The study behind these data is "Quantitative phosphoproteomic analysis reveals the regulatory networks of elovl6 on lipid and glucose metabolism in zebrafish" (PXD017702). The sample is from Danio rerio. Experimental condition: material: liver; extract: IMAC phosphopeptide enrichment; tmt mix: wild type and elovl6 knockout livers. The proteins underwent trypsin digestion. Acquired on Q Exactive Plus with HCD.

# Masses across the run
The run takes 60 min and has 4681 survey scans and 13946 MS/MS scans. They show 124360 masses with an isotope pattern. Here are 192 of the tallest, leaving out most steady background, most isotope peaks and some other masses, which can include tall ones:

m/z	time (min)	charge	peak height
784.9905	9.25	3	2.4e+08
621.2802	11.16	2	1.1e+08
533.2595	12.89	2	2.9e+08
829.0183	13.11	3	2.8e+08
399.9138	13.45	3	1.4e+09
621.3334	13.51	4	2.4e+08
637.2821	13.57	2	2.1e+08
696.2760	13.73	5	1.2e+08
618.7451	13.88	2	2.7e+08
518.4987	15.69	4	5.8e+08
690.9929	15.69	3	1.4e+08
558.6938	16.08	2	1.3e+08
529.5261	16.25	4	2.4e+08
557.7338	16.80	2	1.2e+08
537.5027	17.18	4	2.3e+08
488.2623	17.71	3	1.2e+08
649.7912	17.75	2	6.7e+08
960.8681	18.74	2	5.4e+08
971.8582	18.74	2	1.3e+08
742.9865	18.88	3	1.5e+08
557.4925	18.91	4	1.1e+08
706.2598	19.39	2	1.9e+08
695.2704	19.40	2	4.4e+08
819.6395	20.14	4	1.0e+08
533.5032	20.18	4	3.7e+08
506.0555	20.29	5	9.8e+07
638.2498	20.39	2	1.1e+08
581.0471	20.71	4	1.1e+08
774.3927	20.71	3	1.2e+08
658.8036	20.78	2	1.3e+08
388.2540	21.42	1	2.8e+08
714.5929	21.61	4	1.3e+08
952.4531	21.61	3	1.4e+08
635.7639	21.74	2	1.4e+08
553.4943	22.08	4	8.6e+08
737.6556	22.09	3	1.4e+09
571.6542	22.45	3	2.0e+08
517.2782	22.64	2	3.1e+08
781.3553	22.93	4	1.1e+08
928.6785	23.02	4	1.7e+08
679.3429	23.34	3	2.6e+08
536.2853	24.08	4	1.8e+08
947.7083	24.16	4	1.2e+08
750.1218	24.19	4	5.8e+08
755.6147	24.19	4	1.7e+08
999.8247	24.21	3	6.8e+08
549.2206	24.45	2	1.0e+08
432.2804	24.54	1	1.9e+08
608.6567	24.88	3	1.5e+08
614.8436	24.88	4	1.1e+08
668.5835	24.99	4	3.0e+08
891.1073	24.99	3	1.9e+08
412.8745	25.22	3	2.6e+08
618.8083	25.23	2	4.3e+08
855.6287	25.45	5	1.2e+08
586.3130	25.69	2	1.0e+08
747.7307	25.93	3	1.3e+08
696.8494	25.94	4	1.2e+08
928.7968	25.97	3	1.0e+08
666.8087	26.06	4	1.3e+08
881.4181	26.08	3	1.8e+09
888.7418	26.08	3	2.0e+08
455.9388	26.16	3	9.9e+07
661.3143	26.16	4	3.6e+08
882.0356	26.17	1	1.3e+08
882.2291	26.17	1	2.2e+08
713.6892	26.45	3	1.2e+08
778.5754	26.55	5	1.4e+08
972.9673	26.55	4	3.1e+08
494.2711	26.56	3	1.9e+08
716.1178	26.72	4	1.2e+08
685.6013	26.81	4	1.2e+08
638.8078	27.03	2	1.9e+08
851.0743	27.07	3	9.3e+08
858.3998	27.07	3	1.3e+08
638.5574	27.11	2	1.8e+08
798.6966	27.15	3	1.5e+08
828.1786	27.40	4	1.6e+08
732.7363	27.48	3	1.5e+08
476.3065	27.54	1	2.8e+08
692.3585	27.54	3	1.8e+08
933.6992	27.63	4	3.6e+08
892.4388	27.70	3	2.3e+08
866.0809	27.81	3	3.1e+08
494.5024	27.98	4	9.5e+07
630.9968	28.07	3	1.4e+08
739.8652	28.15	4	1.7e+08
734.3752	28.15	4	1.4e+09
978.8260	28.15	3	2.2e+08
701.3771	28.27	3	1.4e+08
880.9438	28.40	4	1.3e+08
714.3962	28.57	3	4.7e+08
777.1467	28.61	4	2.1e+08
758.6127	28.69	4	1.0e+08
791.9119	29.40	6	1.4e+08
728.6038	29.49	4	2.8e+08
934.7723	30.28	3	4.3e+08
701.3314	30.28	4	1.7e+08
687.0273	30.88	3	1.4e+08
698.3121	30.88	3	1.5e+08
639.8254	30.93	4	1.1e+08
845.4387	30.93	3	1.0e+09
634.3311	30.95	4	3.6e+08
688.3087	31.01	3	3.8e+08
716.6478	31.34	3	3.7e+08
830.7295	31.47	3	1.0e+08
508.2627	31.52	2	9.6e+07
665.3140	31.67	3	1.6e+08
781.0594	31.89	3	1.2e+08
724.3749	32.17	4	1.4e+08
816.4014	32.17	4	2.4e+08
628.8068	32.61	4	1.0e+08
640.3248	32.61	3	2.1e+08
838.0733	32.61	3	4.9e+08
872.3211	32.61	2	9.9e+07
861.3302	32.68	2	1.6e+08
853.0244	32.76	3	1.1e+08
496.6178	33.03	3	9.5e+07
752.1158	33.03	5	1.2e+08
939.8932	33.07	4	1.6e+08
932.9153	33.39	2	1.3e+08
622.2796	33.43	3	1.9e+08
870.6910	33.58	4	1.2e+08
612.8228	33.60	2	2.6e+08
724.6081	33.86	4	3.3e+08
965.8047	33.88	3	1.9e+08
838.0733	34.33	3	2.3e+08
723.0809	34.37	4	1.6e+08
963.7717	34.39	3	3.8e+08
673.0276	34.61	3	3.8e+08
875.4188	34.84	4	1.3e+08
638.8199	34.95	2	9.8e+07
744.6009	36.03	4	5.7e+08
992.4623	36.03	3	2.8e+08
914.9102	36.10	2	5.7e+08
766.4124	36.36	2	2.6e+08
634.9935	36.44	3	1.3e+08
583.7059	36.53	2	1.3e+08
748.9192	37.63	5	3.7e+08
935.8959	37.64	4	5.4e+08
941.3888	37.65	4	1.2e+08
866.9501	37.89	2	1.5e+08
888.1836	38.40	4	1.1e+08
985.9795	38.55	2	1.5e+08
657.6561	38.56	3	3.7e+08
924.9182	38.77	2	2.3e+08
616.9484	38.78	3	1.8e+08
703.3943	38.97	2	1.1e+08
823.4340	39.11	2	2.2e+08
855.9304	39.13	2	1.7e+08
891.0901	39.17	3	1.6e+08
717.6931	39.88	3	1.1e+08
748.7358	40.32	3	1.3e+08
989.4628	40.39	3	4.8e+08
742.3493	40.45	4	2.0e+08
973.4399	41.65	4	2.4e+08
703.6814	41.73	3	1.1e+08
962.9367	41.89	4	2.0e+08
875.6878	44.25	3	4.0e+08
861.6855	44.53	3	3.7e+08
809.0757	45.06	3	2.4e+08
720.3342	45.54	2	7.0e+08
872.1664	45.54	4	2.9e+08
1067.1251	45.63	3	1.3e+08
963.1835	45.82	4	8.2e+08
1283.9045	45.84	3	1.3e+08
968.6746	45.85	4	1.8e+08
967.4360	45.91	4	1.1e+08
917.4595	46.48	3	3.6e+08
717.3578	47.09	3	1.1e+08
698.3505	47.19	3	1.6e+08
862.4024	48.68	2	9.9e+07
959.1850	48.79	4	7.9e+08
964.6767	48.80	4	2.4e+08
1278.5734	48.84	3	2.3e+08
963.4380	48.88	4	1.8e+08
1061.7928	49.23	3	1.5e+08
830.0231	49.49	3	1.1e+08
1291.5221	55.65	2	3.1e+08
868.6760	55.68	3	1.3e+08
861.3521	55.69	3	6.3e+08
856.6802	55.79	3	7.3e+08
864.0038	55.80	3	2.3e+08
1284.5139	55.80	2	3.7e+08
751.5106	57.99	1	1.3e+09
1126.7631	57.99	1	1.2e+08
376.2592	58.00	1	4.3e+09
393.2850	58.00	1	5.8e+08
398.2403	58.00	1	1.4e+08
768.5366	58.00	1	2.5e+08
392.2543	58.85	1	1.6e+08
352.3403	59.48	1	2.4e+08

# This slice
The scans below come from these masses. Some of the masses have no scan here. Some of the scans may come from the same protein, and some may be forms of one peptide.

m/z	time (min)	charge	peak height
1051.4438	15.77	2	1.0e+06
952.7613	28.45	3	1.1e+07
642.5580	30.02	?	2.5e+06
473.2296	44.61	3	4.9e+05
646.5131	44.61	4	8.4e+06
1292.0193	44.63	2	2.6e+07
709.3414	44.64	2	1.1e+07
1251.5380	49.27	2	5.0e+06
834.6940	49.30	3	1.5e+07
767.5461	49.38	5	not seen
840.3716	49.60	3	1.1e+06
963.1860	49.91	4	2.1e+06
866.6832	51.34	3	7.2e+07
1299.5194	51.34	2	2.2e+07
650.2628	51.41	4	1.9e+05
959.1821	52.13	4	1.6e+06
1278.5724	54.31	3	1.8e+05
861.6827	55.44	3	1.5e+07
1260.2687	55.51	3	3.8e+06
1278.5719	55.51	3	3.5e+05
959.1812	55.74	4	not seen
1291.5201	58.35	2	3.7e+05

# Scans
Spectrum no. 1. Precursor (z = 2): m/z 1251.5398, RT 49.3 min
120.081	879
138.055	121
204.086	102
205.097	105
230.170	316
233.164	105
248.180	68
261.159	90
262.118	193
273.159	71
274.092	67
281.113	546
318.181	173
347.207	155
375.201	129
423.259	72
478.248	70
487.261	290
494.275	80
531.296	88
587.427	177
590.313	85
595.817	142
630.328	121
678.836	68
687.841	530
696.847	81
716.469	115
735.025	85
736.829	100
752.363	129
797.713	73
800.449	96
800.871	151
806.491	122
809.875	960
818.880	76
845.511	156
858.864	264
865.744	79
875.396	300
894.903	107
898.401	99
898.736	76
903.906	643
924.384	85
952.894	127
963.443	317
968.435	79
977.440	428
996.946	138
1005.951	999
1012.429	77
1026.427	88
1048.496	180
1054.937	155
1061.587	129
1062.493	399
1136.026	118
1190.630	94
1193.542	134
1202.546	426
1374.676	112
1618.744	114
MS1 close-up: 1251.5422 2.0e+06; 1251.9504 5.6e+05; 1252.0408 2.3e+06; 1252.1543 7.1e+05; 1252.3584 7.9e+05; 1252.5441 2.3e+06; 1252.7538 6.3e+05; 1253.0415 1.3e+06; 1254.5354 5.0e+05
Annotated peaks: y2 +FD = 281.113, b1 +[+229.1629]-K[+229.1629] = 587.427, b2 +E = 716.469, b3 +E = 845.511, b5 +SE = 1061.587, b6 +E = 1190.630, b8^2+ +S[+79.9663]D = 736.829, b10^2+ +ED = 858.864, b11^2+ +M = 924.384, b12^2+ +G = 952.894, b13^2+ +F = 1026.427, b14^2+ +G = 1054.937, b8-H3PO4 = 1374.676, b8-H3PO4^2+ = 687.841, b9-H3PO4^2+ = 752.363, b10-H3PO4 = 1618.744, b10-H3PO4^2+ = 809.875, b11-H3PO4^2+ = 875.396, b12-H3PO4^2+ = 903.906, b13-H3PO4^2+ = 977.440, b14-H3PO4^2+ = 1005.951, b15-H3PO4^2+ = 1062.493, b16-H3PO4^2+ = 1136.026, p-H3PO4^2+ = 1202.546, internal-GF = 205.097, internal-LF-CO = 233.164, internal-LF = 261.159, internal-GFG = 262.118, internal-FGL = 318.181, internal-GFGL = 375.201, immonium F = 120.081, whole tag = 230.170
Putative IDs:
* [+229.1629]-K[+229.1629]EESEES[+79.9663]DEDMGFGLFD (prob. 0.99)
Protein: 60S acidic ribosomal protein P0 (rplp0, Q6P5K3)

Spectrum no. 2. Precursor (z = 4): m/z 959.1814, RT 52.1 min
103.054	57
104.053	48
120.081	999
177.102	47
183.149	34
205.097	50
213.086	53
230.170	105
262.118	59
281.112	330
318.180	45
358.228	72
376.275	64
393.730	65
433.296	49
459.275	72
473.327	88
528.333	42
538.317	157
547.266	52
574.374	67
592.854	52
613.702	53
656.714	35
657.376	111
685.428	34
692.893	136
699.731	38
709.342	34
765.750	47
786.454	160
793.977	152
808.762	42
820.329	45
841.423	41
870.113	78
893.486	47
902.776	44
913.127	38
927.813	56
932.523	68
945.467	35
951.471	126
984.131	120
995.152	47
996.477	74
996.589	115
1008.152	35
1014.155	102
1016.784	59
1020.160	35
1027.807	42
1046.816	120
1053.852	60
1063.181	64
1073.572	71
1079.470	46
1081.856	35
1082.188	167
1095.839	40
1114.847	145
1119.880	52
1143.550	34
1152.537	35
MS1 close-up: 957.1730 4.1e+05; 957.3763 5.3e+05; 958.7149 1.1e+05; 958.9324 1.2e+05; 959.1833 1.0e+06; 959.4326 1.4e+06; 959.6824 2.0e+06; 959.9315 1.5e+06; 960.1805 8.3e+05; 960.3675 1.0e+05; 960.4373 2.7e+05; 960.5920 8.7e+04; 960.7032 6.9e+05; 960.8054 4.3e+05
Annotated peaks: y2 +FD = 281.112, b3 +[+229.1629]-SAA = 459.275, b7^2+ = 528.333, b8^2+ +E = 592.854, b9^2+ +E = 657.376, b10^2+ +A = 692.893, b12^3+ +PK[+229.1629] = 613.702, b13^3+ +E = 656.714, b14^3+ +E = 699.731, b17^3+ +S[+79.9663]EE = 841.423, b21^3+ = 1016.784, b23^3+ +MG = 1079.470, b4-H2O = 538.317, internal-GF-CO = 177.102, internal-GF = 205.097, internal-GFG = 262.118, internal-FGL = 318.180, immonium M = 104.053, immonium F = 120.081, whole tag = 230.170
Putative IDs:
* [+229.1629]-SAAPAAK[+229.1629]EEAPK[+229.1629]EES[+79.9663]EES[+79.9663]DEDMGFGLFD (prob. 0.90)
Protein: 60S acidic ribosomal protein P0 (rplp0, Q6P5K3)

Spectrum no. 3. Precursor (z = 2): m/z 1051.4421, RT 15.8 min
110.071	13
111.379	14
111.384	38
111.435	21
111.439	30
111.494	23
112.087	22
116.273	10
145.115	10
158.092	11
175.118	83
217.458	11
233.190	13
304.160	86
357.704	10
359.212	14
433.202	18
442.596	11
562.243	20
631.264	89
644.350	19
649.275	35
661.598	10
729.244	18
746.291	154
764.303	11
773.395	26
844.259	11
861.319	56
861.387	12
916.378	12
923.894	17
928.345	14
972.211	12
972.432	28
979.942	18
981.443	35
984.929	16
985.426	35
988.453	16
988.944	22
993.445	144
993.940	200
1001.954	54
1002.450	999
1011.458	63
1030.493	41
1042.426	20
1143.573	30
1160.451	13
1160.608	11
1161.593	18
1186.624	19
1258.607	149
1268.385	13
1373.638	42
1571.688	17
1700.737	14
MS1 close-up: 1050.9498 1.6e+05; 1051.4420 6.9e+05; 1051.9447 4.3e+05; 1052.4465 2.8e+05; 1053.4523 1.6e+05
Annotated peaks: no ion series assigned
Putative IDs: unidentified

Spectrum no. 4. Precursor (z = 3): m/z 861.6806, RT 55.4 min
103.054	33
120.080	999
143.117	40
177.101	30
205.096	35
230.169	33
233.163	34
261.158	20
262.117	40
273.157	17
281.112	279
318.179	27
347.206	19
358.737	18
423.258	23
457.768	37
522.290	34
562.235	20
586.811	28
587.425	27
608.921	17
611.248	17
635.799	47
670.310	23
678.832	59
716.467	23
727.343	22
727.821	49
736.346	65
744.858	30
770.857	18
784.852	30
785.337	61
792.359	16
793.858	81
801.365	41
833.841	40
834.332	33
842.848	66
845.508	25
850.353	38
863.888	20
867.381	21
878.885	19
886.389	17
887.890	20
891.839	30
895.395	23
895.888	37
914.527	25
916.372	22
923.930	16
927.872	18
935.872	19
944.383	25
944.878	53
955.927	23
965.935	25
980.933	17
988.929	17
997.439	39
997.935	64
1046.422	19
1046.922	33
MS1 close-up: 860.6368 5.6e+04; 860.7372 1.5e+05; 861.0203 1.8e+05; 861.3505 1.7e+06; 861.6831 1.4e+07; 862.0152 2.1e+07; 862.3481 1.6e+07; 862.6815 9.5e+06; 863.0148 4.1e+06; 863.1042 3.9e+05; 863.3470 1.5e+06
Annotated peaks: y2 +FD = 281.112, b1 +[+229.1629]-K[+229.1629] = 587.425, b2 +E = 716.467, b2^2+ = 358.737, b3 +E = 845.508, b3^2+ = 423.258, b6^2+ +S[+79.9663]EE = 635.799, b4-H3PO4 = 914.527, b4-H3PO4^2+ = 457.768, b5-H3PO4^2+ = 522.290, b6-H3PO4^2+ = 586.811, b7-H3PO4^2+ = 670.310, b8-H3PO4^2+ = 727.821, internal-GF-CO = 177.101, internal-GF = 205.096, internal-LF-CO = 233.163, internal-LF = 261.158, internal-GFG = 262.117, internal-FGL = 318.179, immonium F = 120.080, whole tag = 230.169
Putative IDs:
* [+229.1629]-K[+229.1629]EES[+79.9663]EES[+79.9663]DEDMGFGLFD at M+1 (prob. 0.98)
Protein: 60S acidic ribosomal protein P0 (rplp0, Q6P5K3)

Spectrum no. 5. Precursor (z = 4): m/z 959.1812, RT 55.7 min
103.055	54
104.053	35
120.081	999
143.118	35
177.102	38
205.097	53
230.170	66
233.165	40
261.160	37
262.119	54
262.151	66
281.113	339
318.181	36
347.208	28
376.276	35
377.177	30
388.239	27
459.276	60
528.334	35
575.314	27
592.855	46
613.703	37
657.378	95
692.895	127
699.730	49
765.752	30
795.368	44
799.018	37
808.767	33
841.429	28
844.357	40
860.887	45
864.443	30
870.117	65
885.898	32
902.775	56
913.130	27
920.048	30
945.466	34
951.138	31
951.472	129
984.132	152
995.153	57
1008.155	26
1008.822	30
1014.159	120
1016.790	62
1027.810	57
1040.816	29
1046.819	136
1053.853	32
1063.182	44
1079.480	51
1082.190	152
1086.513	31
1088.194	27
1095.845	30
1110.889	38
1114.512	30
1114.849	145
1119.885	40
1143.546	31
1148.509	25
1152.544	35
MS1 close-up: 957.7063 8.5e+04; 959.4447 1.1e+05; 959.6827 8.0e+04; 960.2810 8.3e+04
Same precursor as scan 2, but 4 min later. The peaks in common include scan 2's b9^2+, b10^2+, b12^3+, b14^3+, b17^3+, b21^3+, b23^3+ and y2.
Annotated peaks: y2 +FD = 281.113, b2 +[+229.1629]-SA = 388.239, b3 +A = 459.276, b7^2+ = 528.334, b8^2+ +E = 592.855, b9^2+ +E = 657.378, b10^2+ +A = 692.895, b12^2+ +PK[+229.1629] = 920.048, b12^3+ = 613.703, b14^3+ +EE = 699.730, b17^3+ +S[+79.9663]EE = 841.429, b21^3+ = 1016.790, b23^3+ +MG = 1079.480, internal-GF-CO = 177.102, internal-GF = 205.097, internal-LF-CO = 233.165, internal-LF = 261.160, internal-GFG = 262.119, internal-FGL = 318.181, immonium M = 104.053, immonium F = 120.081, whole tag = 230.170
Putative IDs:
* [+229.1629]-SAAPAAK[+229.1629]EEAPK[+229.1629]EES[+79.9663]EES[+79.9663]DEDMGFGLFD (prob. 0.90)
Protein: 60S acidic ribosomal protein P0 (rplp0, Q6P5K3)

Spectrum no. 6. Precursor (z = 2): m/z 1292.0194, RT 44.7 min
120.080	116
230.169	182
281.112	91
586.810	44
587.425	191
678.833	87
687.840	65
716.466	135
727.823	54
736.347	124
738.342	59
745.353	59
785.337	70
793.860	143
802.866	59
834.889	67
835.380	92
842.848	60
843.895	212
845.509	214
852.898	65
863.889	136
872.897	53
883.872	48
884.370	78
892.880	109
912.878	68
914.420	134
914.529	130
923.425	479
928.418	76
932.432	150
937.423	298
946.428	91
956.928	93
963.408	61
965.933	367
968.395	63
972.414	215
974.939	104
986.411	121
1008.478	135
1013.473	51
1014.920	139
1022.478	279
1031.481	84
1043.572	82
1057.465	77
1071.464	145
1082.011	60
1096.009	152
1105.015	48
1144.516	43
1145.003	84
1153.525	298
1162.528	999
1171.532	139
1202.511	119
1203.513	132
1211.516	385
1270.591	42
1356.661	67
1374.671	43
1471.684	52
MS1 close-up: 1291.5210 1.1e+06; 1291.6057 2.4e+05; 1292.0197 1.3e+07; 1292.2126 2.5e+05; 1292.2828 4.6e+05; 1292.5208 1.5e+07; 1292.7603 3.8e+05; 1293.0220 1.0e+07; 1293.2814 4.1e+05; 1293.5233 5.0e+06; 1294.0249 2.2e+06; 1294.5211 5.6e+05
Annotated peaks: y2 +FD = 281.112, b1 +[+229.1629]-K[+229.1629] = 587.425, b2 +E = 716.466, b3 +E = 845.509, b6 +S[+79.9663]EE = 1270.591, b4-H3PO4 = 914.529, b5-H3PO4 = 1043.572, b8-H3PO4^2+ = 727.823, immonium F = 120.080, whole tag = 230.169
Putative IDs:
* [+229.1629]-K[+229.1629]EES[+79.9663]EES[+79.9663]DEDMGFGLFD at M+1 (prob. 0.90)
Protein: 60S acidic ribosomal protein P0 (rplp0, Q6P5K3)

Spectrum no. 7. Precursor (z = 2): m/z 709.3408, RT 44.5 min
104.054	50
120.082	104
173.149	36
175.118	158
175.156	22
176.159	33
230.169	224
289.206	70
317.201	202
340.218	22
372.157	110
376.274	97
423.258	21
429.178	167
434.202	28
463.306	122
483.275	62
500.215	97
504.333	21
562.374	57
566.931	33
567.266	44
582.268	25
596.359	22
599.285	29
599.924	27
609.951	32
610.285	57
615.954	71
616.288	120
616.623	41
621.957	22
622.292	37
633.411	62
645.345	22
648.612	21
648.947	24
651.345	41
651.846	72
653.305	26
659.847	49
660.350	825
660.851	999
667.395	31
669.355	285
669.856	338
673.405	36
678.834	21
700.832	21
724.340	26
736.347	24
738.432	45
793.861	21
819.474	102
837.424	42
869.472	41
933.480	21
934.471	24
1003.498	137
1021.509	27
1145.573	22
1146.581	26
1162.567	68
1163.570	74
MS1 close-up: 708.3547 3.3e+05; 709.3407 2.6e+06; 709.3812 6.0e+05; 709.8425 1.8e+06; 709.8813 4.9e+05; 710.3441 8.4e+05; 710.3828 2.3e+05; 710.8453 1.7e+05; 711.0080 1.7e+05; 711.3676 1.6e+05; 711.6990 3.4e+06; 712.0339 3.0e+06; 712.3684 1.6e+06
Annotated peaks: y1 +R = 175.118, y4 +MFE = 582.268, y5 +A = 653.305, y6 +A = 724.340, y7 +L = 837.424, b1 +[+229.1629]-S = 317.201, y3-NH3 = 434.202, y9-H3PO4 = 1003.498, b3-H3PO4 = 483.275, b4-H3PO4 = 596.359, b5-H3PO4 = 667.395, b6-H3PO4 = 738.432, b7-H3PO4 = 869.472, b9-H3PO4 = 1145.573, a1 = 289.206, p-H3PO4^2+ = 660.350, immonium M = 104.054, immonium F = 120.082, whole tag = 230.169, p-H3PO4^2+ isotope = 660.851, b9-H3PO4 isotope = 1146.581
Putative IDs:
* [+229.1629]-SPS[+79.9663]LAAMFER (prob. 0.85)
* [+229.1629]-S[+79.9663]PSLAAMFER (prob. 0.15)
Too few site-determining ions to place the modification firmly.
Protein: TAR DNA-binding protein 43 (tardbpa, Q803N5)

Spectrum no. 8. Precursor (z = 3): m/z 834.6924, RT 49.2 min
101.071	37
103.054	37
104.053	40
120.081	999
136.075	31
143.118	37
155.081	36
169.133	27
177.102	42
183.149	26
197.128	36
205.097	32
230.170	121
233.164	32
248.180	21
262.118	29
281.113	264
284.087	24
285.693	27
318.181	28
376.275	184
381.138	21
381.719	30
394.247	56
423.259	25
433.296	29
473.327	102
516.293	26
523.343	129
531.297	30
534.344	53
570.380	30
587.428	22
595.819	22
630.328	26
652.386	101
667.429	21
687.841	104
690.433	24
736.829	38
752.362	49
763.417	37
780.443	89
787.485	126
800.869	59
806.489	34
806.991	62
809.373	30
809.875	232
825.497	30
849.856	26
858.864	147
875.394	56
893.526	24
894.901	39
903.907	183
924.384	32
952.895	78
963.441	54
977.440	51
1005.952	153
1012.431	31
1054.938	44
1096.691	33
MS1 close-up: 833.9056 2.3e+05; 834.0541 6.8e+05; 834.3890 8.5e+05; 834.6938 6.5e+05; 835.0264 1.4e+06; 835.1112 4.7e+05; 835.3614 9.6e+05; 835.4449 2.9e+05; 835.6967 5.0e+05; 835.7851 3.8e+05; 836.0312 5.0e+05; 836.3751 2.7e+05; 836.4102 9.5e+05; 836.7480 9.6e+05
Same neutral mass as scan 1, at another charge and at about the same time. Recurring here: scan 1's b1, b8^2+, b10^2+, b11^2+, b12^2+, b14^2+ and y2.
Annotated peaks: y2 +FD = 281.113, b1 +[+229.1629]-K[+229.1629] = 587.428, b3^2+ +EE = 423.259, b5^2+ +SE = 531.297, b6^2+ +E = 595.819, b8^2+ +S[+79.9663]D = 736.829, b10^2+ +ED = 858.864, b11^2+ +M = 924.384, b12^2+ +G = 952.895, b14^2+ +FG = 1054.938, b7-H3PO4^2+ = 630.328, b8-H3PO4^2+ = 687.841, b9-H3PO4^2+ = 752.362, b10-H3PO4^2+ = 809.875, b10-H2O^2+ = 849.856, b11-H3PO4^2+ = 875.394, b12-H3PO4^2+ = 903.907, b13-H3PO4^2+ = 977.440, b14-H3PO4^2+ = 1005.952, internal-GF-CO = 177.102, internal-GF = 205.097, internal-GFG = 262.118, internal-FGL = 318.181, immonium M = 104.053, immonium F = 120.081, whole tag = 230.170
Putative IDs:
* [+229.1629]-K[+229.1629]EESEES[+79.9663]DEDMGFGLFD (prob. 0.98)
Protein: 60S acidic ribosomal protein P0 (rplp0, Q6P5K3)

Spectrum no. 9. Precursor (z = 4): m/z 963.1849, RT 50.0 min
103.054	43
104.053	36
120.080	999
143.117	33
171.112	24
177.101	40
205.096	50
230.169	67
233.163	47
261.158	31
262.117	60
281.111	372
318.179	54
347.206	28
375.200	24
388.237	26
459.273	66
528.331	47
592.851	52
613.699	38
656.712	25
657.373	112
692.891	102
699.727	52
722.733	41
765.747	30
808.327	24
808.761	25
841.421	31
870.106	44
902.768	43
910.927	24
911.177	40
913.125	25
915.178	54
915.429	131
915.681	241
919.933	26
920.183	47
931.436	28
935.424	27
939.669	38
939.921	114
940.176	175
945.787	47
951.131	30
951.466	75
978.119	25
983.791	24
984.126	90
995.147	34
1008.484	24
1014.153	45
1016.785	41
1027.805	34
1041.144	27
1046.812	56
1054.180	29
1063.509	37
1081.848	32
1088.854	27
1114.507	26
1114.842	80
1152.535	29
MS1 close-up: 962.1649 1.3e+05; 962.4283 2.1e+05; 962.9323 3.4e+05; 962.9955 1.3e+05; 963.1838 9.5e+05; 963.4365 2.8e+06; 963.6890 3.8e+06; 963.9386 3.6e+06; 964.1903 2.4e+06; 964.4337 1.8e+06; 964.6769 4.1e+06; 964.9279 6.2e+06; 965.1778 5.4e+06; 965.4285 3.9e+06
Relative to scan 2, the neutral mass is about 16.01 Da heavier. Shared peaks include that scan's b9^2+, b10^2+, b12^3+, b13^3+, b14^3+, b17^3+, b21^3+ and y2.
Annotated peaks: y2 +FD = 281.111, b2 +[+229.1629]-SA = 388.237, b3 +A = 459.273, b7^2+ = 528.331, b8^2+ +E = 592.851, b9^2+ +E = 657.373, b10^2+ +A = 692.891, b12^3+ +PK[+229.1629] = 613.699, b13^3+ +E = 656.712, b14^3+ +E = 699.727, b17^3+ +S[+79.9663]EE = 841.421, b19^3+ +S[+79.9663]D = 935.424, b21^3+ +ED = 1016.785, internal-GL-CO = 143.117, internal-GL = 171.112, internal-GF-CO = 177.101, internal-GF = 205.096, internal-LF-CO = 233.163, internal-LF = 261.158, internal-GFG = 262.117, internal-FGL = 318.179, internal-GFGL = 375.200, immonium M = 104.053, immonium F = 120.080, whole tag = 230.169
Putative IDs:
* [+229.1629]-SAAPAAK[+229.1629]EEAPK[+229.1629]EES[+79.9663]EES[+79.9663]DEDM[+15.9949]GFGLFD (prob. 0.90)
Protein: 60S acidic ribosomal protein P0 (rplp0, Q6P5K3)

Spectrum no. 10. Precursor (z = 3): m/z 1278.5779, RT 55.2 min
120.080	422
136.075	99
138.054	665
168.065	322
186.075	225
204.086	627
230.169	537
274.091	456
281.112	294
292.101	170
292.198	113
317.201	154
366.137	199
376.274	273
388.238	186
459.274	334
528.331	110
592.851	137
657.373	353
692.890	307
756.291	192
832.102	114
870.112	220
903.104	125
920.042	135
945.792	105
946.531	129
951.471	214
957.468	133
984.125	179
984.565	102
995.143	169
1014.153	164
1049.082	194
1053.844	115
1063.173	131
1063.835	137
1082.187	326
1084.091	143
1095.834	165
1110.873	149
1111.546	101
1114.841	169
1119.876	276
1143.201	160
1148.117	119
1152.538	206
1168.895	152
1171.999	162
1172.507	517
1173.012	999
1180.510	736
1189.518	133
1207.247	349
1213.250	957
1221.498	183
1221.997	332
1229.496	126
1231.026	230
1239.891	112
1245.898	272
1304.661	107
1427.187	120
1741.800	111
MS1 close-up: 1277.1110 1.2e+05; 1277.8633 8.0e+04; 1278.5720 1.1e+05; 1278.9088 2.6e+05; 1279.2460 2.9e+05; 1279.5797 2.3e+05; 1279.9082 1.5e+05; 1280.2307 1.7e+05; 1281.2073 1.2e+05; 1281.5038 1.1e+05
Same neutral mass as scan 2, at another charge, but 3 min later. The peaks in common include scan 2's b3, b7^2+, b8^2+, b9^2+, b10^2+ and y2.
Annotated peaks: y2 +FD = 281.112, b1 +[+229.1629]-S = 317.201, b2 +A = 388.238, b3 +A = 459.274, b7^2+ = 528.331, b8^2+ +E = 592.851, b9^2+ +E = 657.373, b10^2+ +A = 692.890, b12^2+ +PK[+229.1629] = 920.042, b13^2+ +E = 984.565, b14^2+ +E = 1049.082, b16-H3PO4^2+ = 1148.117, p-H3PO4^3+ = 1245.898, immonium F = 120.080, whole tag = 230.169
Putative IDs:
* [+229.1629]-SAAPAAK[+229.1629]EEAPK[+229.1629]EES[+79.9663]EES[+79.9663]DEDMGFGLFD (prob. 0.90)
Protein: 60S acidic ribosomal protein P0 (rplp0, Q6P5K3)

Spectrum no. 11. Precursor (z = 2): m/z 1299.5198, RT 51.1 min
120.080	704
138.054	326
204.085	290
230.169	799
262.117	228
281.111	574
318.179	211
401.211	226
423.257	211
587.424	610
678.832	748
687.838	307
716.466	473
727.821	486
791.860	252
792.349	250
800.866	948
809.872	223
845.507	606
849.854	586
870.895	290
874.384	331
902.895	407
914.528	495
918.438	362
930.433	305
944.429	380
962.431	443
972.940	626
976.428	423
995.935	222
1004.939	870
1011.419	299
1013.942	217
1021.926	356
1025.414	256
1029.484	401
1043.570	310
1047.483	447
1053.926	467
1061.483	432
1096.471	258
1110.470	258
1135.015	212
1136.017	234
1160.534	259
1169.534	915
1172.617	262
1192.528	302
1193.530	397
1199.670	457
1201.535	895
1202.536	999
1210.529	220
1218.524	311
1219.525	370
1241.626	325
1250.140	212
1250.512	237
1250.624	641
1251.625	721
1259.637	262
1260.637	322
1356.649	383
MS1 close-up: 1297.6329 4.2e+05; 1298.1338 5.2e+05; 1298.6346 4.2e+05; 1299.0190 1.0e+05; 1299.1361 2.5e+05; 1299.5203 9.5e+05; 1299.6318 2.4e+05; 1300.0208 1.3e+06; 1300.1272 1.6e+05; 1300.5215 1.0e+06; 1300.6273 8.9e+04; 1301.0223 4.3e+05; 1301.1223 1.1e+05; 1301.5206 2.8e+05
Compared with scan 1, this peptide measures about 95.96 Da heavier. Shared peaks include that scan's b1, b2, b3 and y2.
Annotated peaks: y2 +FD = 281.111, b1 +[+229.1629]-K[+229.1629] = 587.424, b2 +E = 716.466, b3 +E = 845.507, b4-H3PO4 = 914.528, b5-H3PO4 = 1043.570, b6-H3PO4 = 1172.617, b8-H3PO4^2+ = 727.821, b9-H3PO4^2+ = 792.349, b10-H3PO4^2+ = 849.854, b13-H3PO4^2+ = 1025.414, b14-H3PO4^2+ = 1053.926, b15-H3PO4^2+ = 1110.470, p-H3PO4^2+ = 1250.512, internal-GFG = 262.117, internal-FGL = 318.179, immonium F = 120.080, whole tag = 230.169
Putative IDs:
* [+229.1629]-K[+229.1629]EES[+79.9663]EES[+79.9663]DEDM[+15.9949]GFGLFD (prob. 0.99)
Protein: 60S acidic ribosomal protein P0 (rplp0, Q6P5K3)

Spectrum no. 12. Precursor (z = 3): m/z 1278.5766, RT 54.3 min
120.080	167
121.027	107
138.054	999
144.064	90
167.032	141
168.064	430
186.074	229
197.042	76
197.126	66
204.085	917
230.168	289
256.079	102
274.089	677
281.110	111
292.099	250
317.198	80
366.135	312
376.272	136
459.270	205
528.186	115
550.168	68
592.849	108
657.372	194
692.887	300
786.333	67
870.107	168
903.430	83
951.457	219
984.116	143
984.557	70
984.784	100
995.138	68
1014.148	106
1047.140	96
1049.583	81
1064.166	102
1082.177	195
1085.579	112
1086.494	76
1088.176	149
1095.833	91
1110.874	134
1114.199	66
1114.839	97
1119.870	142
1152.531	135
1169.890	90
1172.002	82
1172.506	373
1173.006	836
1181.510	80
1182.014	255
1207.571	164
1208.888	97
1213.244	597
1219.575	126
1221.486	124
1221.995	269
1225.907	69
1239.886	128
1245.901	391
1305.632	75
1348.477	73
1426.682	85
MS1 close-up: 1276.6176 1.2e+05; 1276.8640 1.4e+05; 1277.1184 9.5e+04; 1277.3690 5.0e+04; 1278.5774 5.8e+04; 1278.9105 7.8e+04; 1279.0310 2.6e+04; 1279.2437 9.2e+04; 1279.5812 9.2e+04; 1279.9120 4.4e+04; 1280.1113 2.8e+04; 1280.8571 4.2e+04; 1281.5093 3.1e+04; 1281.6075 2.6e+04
The same precursor as scan 10. Recurring here: scan 10's b1, b3, b8^2+, b9^2+, b10^2+, b13^2+ and y2.
Annotated peaks: y2 +FD = 281.110, y7 = 786.333, b1 +[+229.1629]-S = 317.198, b3 +AA = 459.270, b8^2+ = 592.849, b9^2+ +E = 657.372, b10^2+ +A = 692.887, b13^2+ +PK[+229.1629]E = 984.557, p-H3PO4^3+ = 1245.901, immonium F = 120.080, whole tag = 230.168
Putative IDs:
* [+229.1629]-SAAPAAK[+229.1629]EEAPK[+229.1629]EES[+79.9663]EES[+79.9663]DEDMGFGLFD (prob. 0.90)
Protein: 60S acidic ribosomal protein P0 (rplp0, Q6P5K3)

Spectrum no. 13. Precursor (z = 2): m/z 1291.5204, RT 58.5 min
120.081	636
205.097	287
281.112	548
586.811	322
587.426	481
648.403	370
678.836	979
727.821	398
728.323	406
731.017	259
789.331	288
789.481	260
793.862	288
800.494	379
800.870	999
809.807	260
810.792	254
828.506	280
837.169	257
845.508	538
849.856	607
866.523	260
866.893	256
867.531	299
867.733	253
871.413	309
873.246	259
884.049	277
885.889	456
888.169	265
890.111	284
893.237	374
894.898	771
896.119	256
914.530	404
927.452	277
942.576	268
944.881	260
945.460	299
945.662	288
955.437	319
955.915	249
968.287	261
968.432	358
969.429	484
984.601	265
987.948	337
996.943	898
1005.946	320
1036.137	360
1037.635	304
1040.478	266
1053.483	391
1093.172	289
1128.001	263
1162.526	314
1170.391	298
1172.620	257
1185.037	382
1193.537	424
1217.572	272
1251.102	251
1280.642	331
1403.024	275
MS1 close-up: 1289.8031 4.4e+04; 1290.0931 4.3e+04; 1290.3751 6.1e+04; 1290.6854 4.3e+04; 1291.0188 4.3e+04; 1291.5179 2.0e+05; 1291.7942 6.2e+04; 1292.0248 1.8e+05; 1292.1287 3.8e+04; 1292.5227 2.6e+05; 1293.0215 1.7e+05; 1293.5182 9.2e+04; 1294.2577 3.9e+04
Relative to scan 1, the neutral mass is about 79.96 Da heavier. The peaks in common include scan 1's b1, b3 and y2.
Annotated peaks: y2 +FD = 281.112, b1 +[+229.1629]-K[+229.1629] = 587.426, b3 +EE = 845.508, b4-H3PO4 = 914.530, b6-H3PO4 = 1172.620, b8-H3PO4^2+ = 727.821, b10-H3PO4^2+ = 849.856, immonium F = 120.081, b8-H3PO4^2+ isotope = 728.323
Putative IDs:
* [+229.1629]-K[+229.1629]EES[+79.9663]EES[+79.9663]DEDMGFGLFD (prob. 0.90)
Protein: 60S acidic ribosomal protein P0 (rplp0, Q6P5K3)

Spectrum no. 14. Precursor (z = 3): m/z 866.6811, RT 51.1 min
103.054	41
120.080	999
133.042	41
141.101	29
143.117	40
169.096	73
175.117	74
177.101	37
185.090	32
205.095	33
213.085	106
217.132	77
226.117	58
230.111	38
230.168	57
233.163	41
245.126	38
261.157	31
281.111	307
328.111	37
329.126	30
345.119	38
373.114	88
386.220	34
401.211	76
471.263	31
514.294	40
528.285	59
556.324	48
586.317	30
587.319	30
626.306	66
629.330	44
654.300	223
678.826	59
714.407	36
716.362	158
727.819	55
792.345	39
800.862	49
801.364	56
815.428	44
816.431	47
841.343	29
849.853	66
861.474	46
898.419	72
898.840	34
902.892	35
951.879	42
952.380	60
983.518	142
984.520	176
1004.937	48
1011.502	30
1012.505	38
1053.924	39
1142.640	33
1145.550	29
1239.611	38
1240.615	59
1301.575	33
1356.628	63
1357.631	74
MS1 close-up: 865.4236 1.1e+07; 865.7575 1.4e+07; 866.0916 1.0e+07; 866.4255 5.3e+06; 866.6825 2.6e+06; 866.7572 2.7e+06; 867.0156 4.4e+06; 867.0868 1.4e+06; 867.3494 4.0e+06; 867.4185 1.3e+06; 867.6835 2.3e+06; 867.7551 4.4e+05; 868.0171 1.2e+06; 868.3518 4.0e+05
Annotated peaks: y2 +FD = 281.111, b4 = 1012.505, b9^2+ = 841.343, b10^2+ +D = 898.840, b8-H3PO4^2+ = 727.819, b9-H3PO4^2+ = 792.345, b10-H3PO4^2+ = 849.853, b12-H3PO4^2+ = 951.879, b14-H3PO4^2+ = 1053.924, a4 = 984.520, immonium F = 120.080, whole tag = 230.168, b12-H3PO4^2+ isotope = 952.380
Putative IDs:
* [+229.1629]-K[+229.1629]EES[+79.9663]EES[+79.9663]DEDM[+15.9949]GFGLFD (prob. 0.90)
Protein: 60S acidic ribosomal protein P0 (rplp0, Q6P5K3)

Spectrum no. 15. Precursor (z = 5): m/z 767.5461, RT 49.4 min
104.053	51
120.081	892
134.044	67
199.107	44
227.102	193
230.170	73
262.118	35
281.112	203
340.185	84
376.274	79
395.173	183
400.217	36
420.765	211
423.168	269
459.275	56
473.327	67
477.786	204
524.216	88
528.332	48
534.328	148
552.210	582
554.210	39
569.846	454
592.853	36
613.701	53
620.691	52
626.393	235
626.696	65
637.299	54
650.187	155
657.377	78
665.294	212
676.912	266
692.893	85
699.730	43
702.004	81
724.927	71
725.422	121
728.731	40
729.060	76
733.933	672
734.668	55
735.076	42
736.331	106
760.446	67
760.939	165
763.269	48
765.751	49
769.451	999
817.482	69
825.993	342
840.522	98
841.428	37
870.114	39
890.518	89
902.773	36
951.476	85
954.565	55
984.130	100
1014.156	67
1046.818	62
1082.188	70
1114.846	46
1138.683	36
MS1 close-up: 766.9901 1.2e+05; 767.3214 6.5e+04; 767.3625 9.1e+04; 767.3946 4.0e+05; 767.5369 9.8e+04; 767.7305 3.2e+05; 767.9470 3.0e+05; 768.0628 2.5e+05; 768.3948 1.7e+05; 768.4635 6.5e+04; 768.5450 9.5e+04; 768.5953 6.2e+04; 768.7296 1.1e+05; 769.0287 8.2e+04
The same neutral mass as scan 5, at another charge, but 6 min earlier. Shared peaks include scan 5's b7^2+, b8^2+, b9^2+, b10^2+, b12^3+, b14^3+, b17^3+ and y2.
Annotated peaks: y1 +D = 134.044, y2 +F = 281.112, b3 +[+229.1629]-SAA = 459.275, b7^2+ = 528.332, b8^2+ +E = 592.853, b9^2+ +E = 657.377, b10^2+ +A = 692.893, b12^3+ +PK[+229.1629] = 613.701, b14^3+ +EE = 699.730, b17^3+ +S[+79.9663]EE = 841.428, y6-H2O = 637.299, immonium M = 104.053, immonium F = 120.081, whole tag = 230.170
Putative IDs:
* [+229.1629]-SAAPAAK[+229.1629]EEAPK[+229.1629]EES[+79.9663]EES[+79.9663]DEDMGFGLFD (prob. 0.90)
Protein: 60S acidic ribosomal protein P0 (rplp0, Q6P5K3)

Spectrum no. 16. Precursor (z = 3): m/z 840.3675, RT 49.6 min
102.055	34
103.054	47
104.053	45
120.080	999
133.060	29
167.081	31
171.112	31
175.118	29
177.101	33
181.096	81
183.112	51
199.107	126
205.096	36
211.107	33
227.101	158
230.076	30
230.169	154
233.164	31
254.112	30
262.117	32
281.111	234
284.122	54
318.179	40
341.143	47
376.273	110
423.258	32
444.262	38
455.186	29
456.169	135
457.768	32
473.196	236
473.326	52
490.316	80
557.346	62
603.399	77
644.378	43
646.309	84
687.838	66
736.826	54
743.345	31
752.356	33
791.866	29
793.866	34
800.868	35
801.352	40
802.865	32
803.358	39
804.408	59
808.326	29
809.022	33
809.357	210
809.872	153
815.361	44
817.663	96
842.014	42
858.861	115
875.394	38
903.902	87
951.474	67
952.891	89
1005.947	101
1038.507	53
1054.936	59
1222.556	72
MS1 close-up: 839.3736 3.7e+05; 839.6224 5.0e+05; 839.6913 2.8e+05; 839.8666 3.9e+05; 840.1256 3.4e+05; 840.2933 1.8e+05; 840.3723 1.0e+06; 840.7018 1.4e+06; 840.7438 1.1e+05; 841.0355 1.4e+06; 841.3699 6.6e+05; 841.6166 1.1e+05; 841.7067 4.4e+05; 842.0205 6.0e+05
Annotated peaks: y2 +FD = 281.111, b3^2+ +[+229.1629]-K[+229.1629]EE = 423.258, b8^2+ = 736.826, b9^2+ +E = 801.352, b10^2+ +D = 858.861, b4-H3PO4^2+ = 457.768, b8-H3PO4^2+ = 687.838, b9-H3PO4^2+ = 752.356, b10-H3PO4^2+ = 809.872, internal-GFG = 262.117, internal-FGL = 318.179, immonium E = 102.055, immonium M = 104.053, immonium F = 120.080, whole tag = 230.169
Putative IDs:
* [+229.1629]-K[+229.1629]EES[+79.9663]EESDEDM[+15.9949]GFGLFD at M+1 (prob. 0.50)
* [+229.1629]-K[+229.1629]EESEES[+79.9663]DEDM[+15.9949]GFGLFD at M+1 (prob. 0.20)
* anything else (prob. 0.30)
Too few site-determining ions to place the modification firmly.
Protein: 60S acidic ribosomal protein P0 (rplp0, Q6P5K3), if the peptide is right

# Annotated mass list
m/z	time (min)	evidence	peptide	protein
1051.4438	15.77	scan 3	not assigned	-
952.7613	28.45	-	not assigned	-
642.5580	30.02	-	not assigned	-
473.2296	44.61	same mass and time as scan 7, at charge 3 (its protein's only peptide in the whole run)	[+229.1629]-SPS[+79.9663]LAAMFER (site uncertain)	tardbpa (rests on one peptide)
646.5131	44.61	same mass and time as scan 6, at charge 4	[+229.1629]-K[+229.1629]EES[+79.9663]EES[+79.9663]DEDMGFGLFD at M+1	rplp0
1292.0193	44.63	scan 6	[+229.1629]-K[+229.1629]EES[+79.9663]EES[+79.9663]DEDMGFGLFD at M+1	rplp0
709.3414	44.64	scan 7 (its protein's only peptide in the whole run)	[+229.1629]-SPS[+79.9663]LAAMFER (site uncertain)	tardbpa (rests on one peptide)
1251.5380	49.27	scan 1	[+229.1629]-K[+229.1629]EESEES[+79.9663]DEDMGFGLFD	rplp0
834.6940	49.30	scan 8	[+229.1629]-K[+229.1629]EESEES[+79.9663]DEDMGFGLFD	rplp0
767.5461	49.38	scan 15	[+229.1629]-SAAPAAK[+229.1629]EEAPK[+229.1629]EES[+79.9663]EES[+79.9663]DEDMGFGLFD	rplp0
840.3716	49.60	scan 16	[+229.1629]-K[+229.1629]EES[+79.9663]EESDEDM[+15.9949]GFGLFD at M+1 (uncertain)	rplp0, if the peptide is right
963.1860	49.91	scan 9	[+229.1629]-SAAPAAK[+229.1629]EEAPK[+229.1629]EES[+79.9663]EES[+79.9663]DEDM[+15.9949]GFGLFD	rplp0
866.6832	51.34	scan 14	[+229.1629]-K[+229.1629]EES[+79.9663]EES[+79.9663]DEDM[+15.9949]GFGLFD	rplp0
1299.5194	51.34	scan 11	[+229.1629]-K[+229.1629]EES[+79.9663]EES[+79.9663]DEDM[+15.9949]GFGLFD	rplp0
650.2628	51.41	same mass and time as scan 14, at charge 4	[+229.1629]-K[+229.1629]EES[+79.9663]EES[+79.9663]DEDM[+15.9949]GFGLFD	rplp0
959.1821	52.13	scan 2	[+229.1629]-SAAPAAK[+229.1629]EEAPK[+229.1629]EES[+79.9663]EES[+79.9663]DEDMGFGLFD	rplp0
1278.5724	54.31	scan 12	[+229.1629]-SAAPAAK[+229.1629]EEAPK[+229.1629]EES[+79.9663]EES[+79.9663]DEDMGFGLFD	rplp0
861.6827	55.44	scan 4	[+229.1629]-K[+229.1629]EES[+79.9663]EES[+79.9663]DEDMGFGLFD at M+1	rplp0
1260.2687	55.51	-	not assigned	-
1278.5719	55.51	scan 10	[+229.1629]-SAAPAAK[+229.1629]EEAPK[+229.1629]EES[+79.9663]EES[+79.9663]DEDMGFGLFD	rplp0
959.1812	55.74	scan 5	[+229.1629]-SAAPAAK[+229.1629]EEAPK[+229.1629]EES[+79.9663]EES[+79.9663]DEDMGFGLFD	rplp0
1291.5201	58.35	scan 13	[+229.1629]-K[+229.1629]EES[+79.9663]EES[+79.9663]DEDMGFGLFD	rplp0

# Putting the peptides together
- Scans 1, 2, 4, 5, 6, 8, 9, 10, 11, 12, 13, 14 and 15: 2 peptides of 60S acidic ribosomal protein P0 (rplp0, Q6P5K3). These scans cover residues 289-316 of its 316 residues. Scan 16 may belong here too.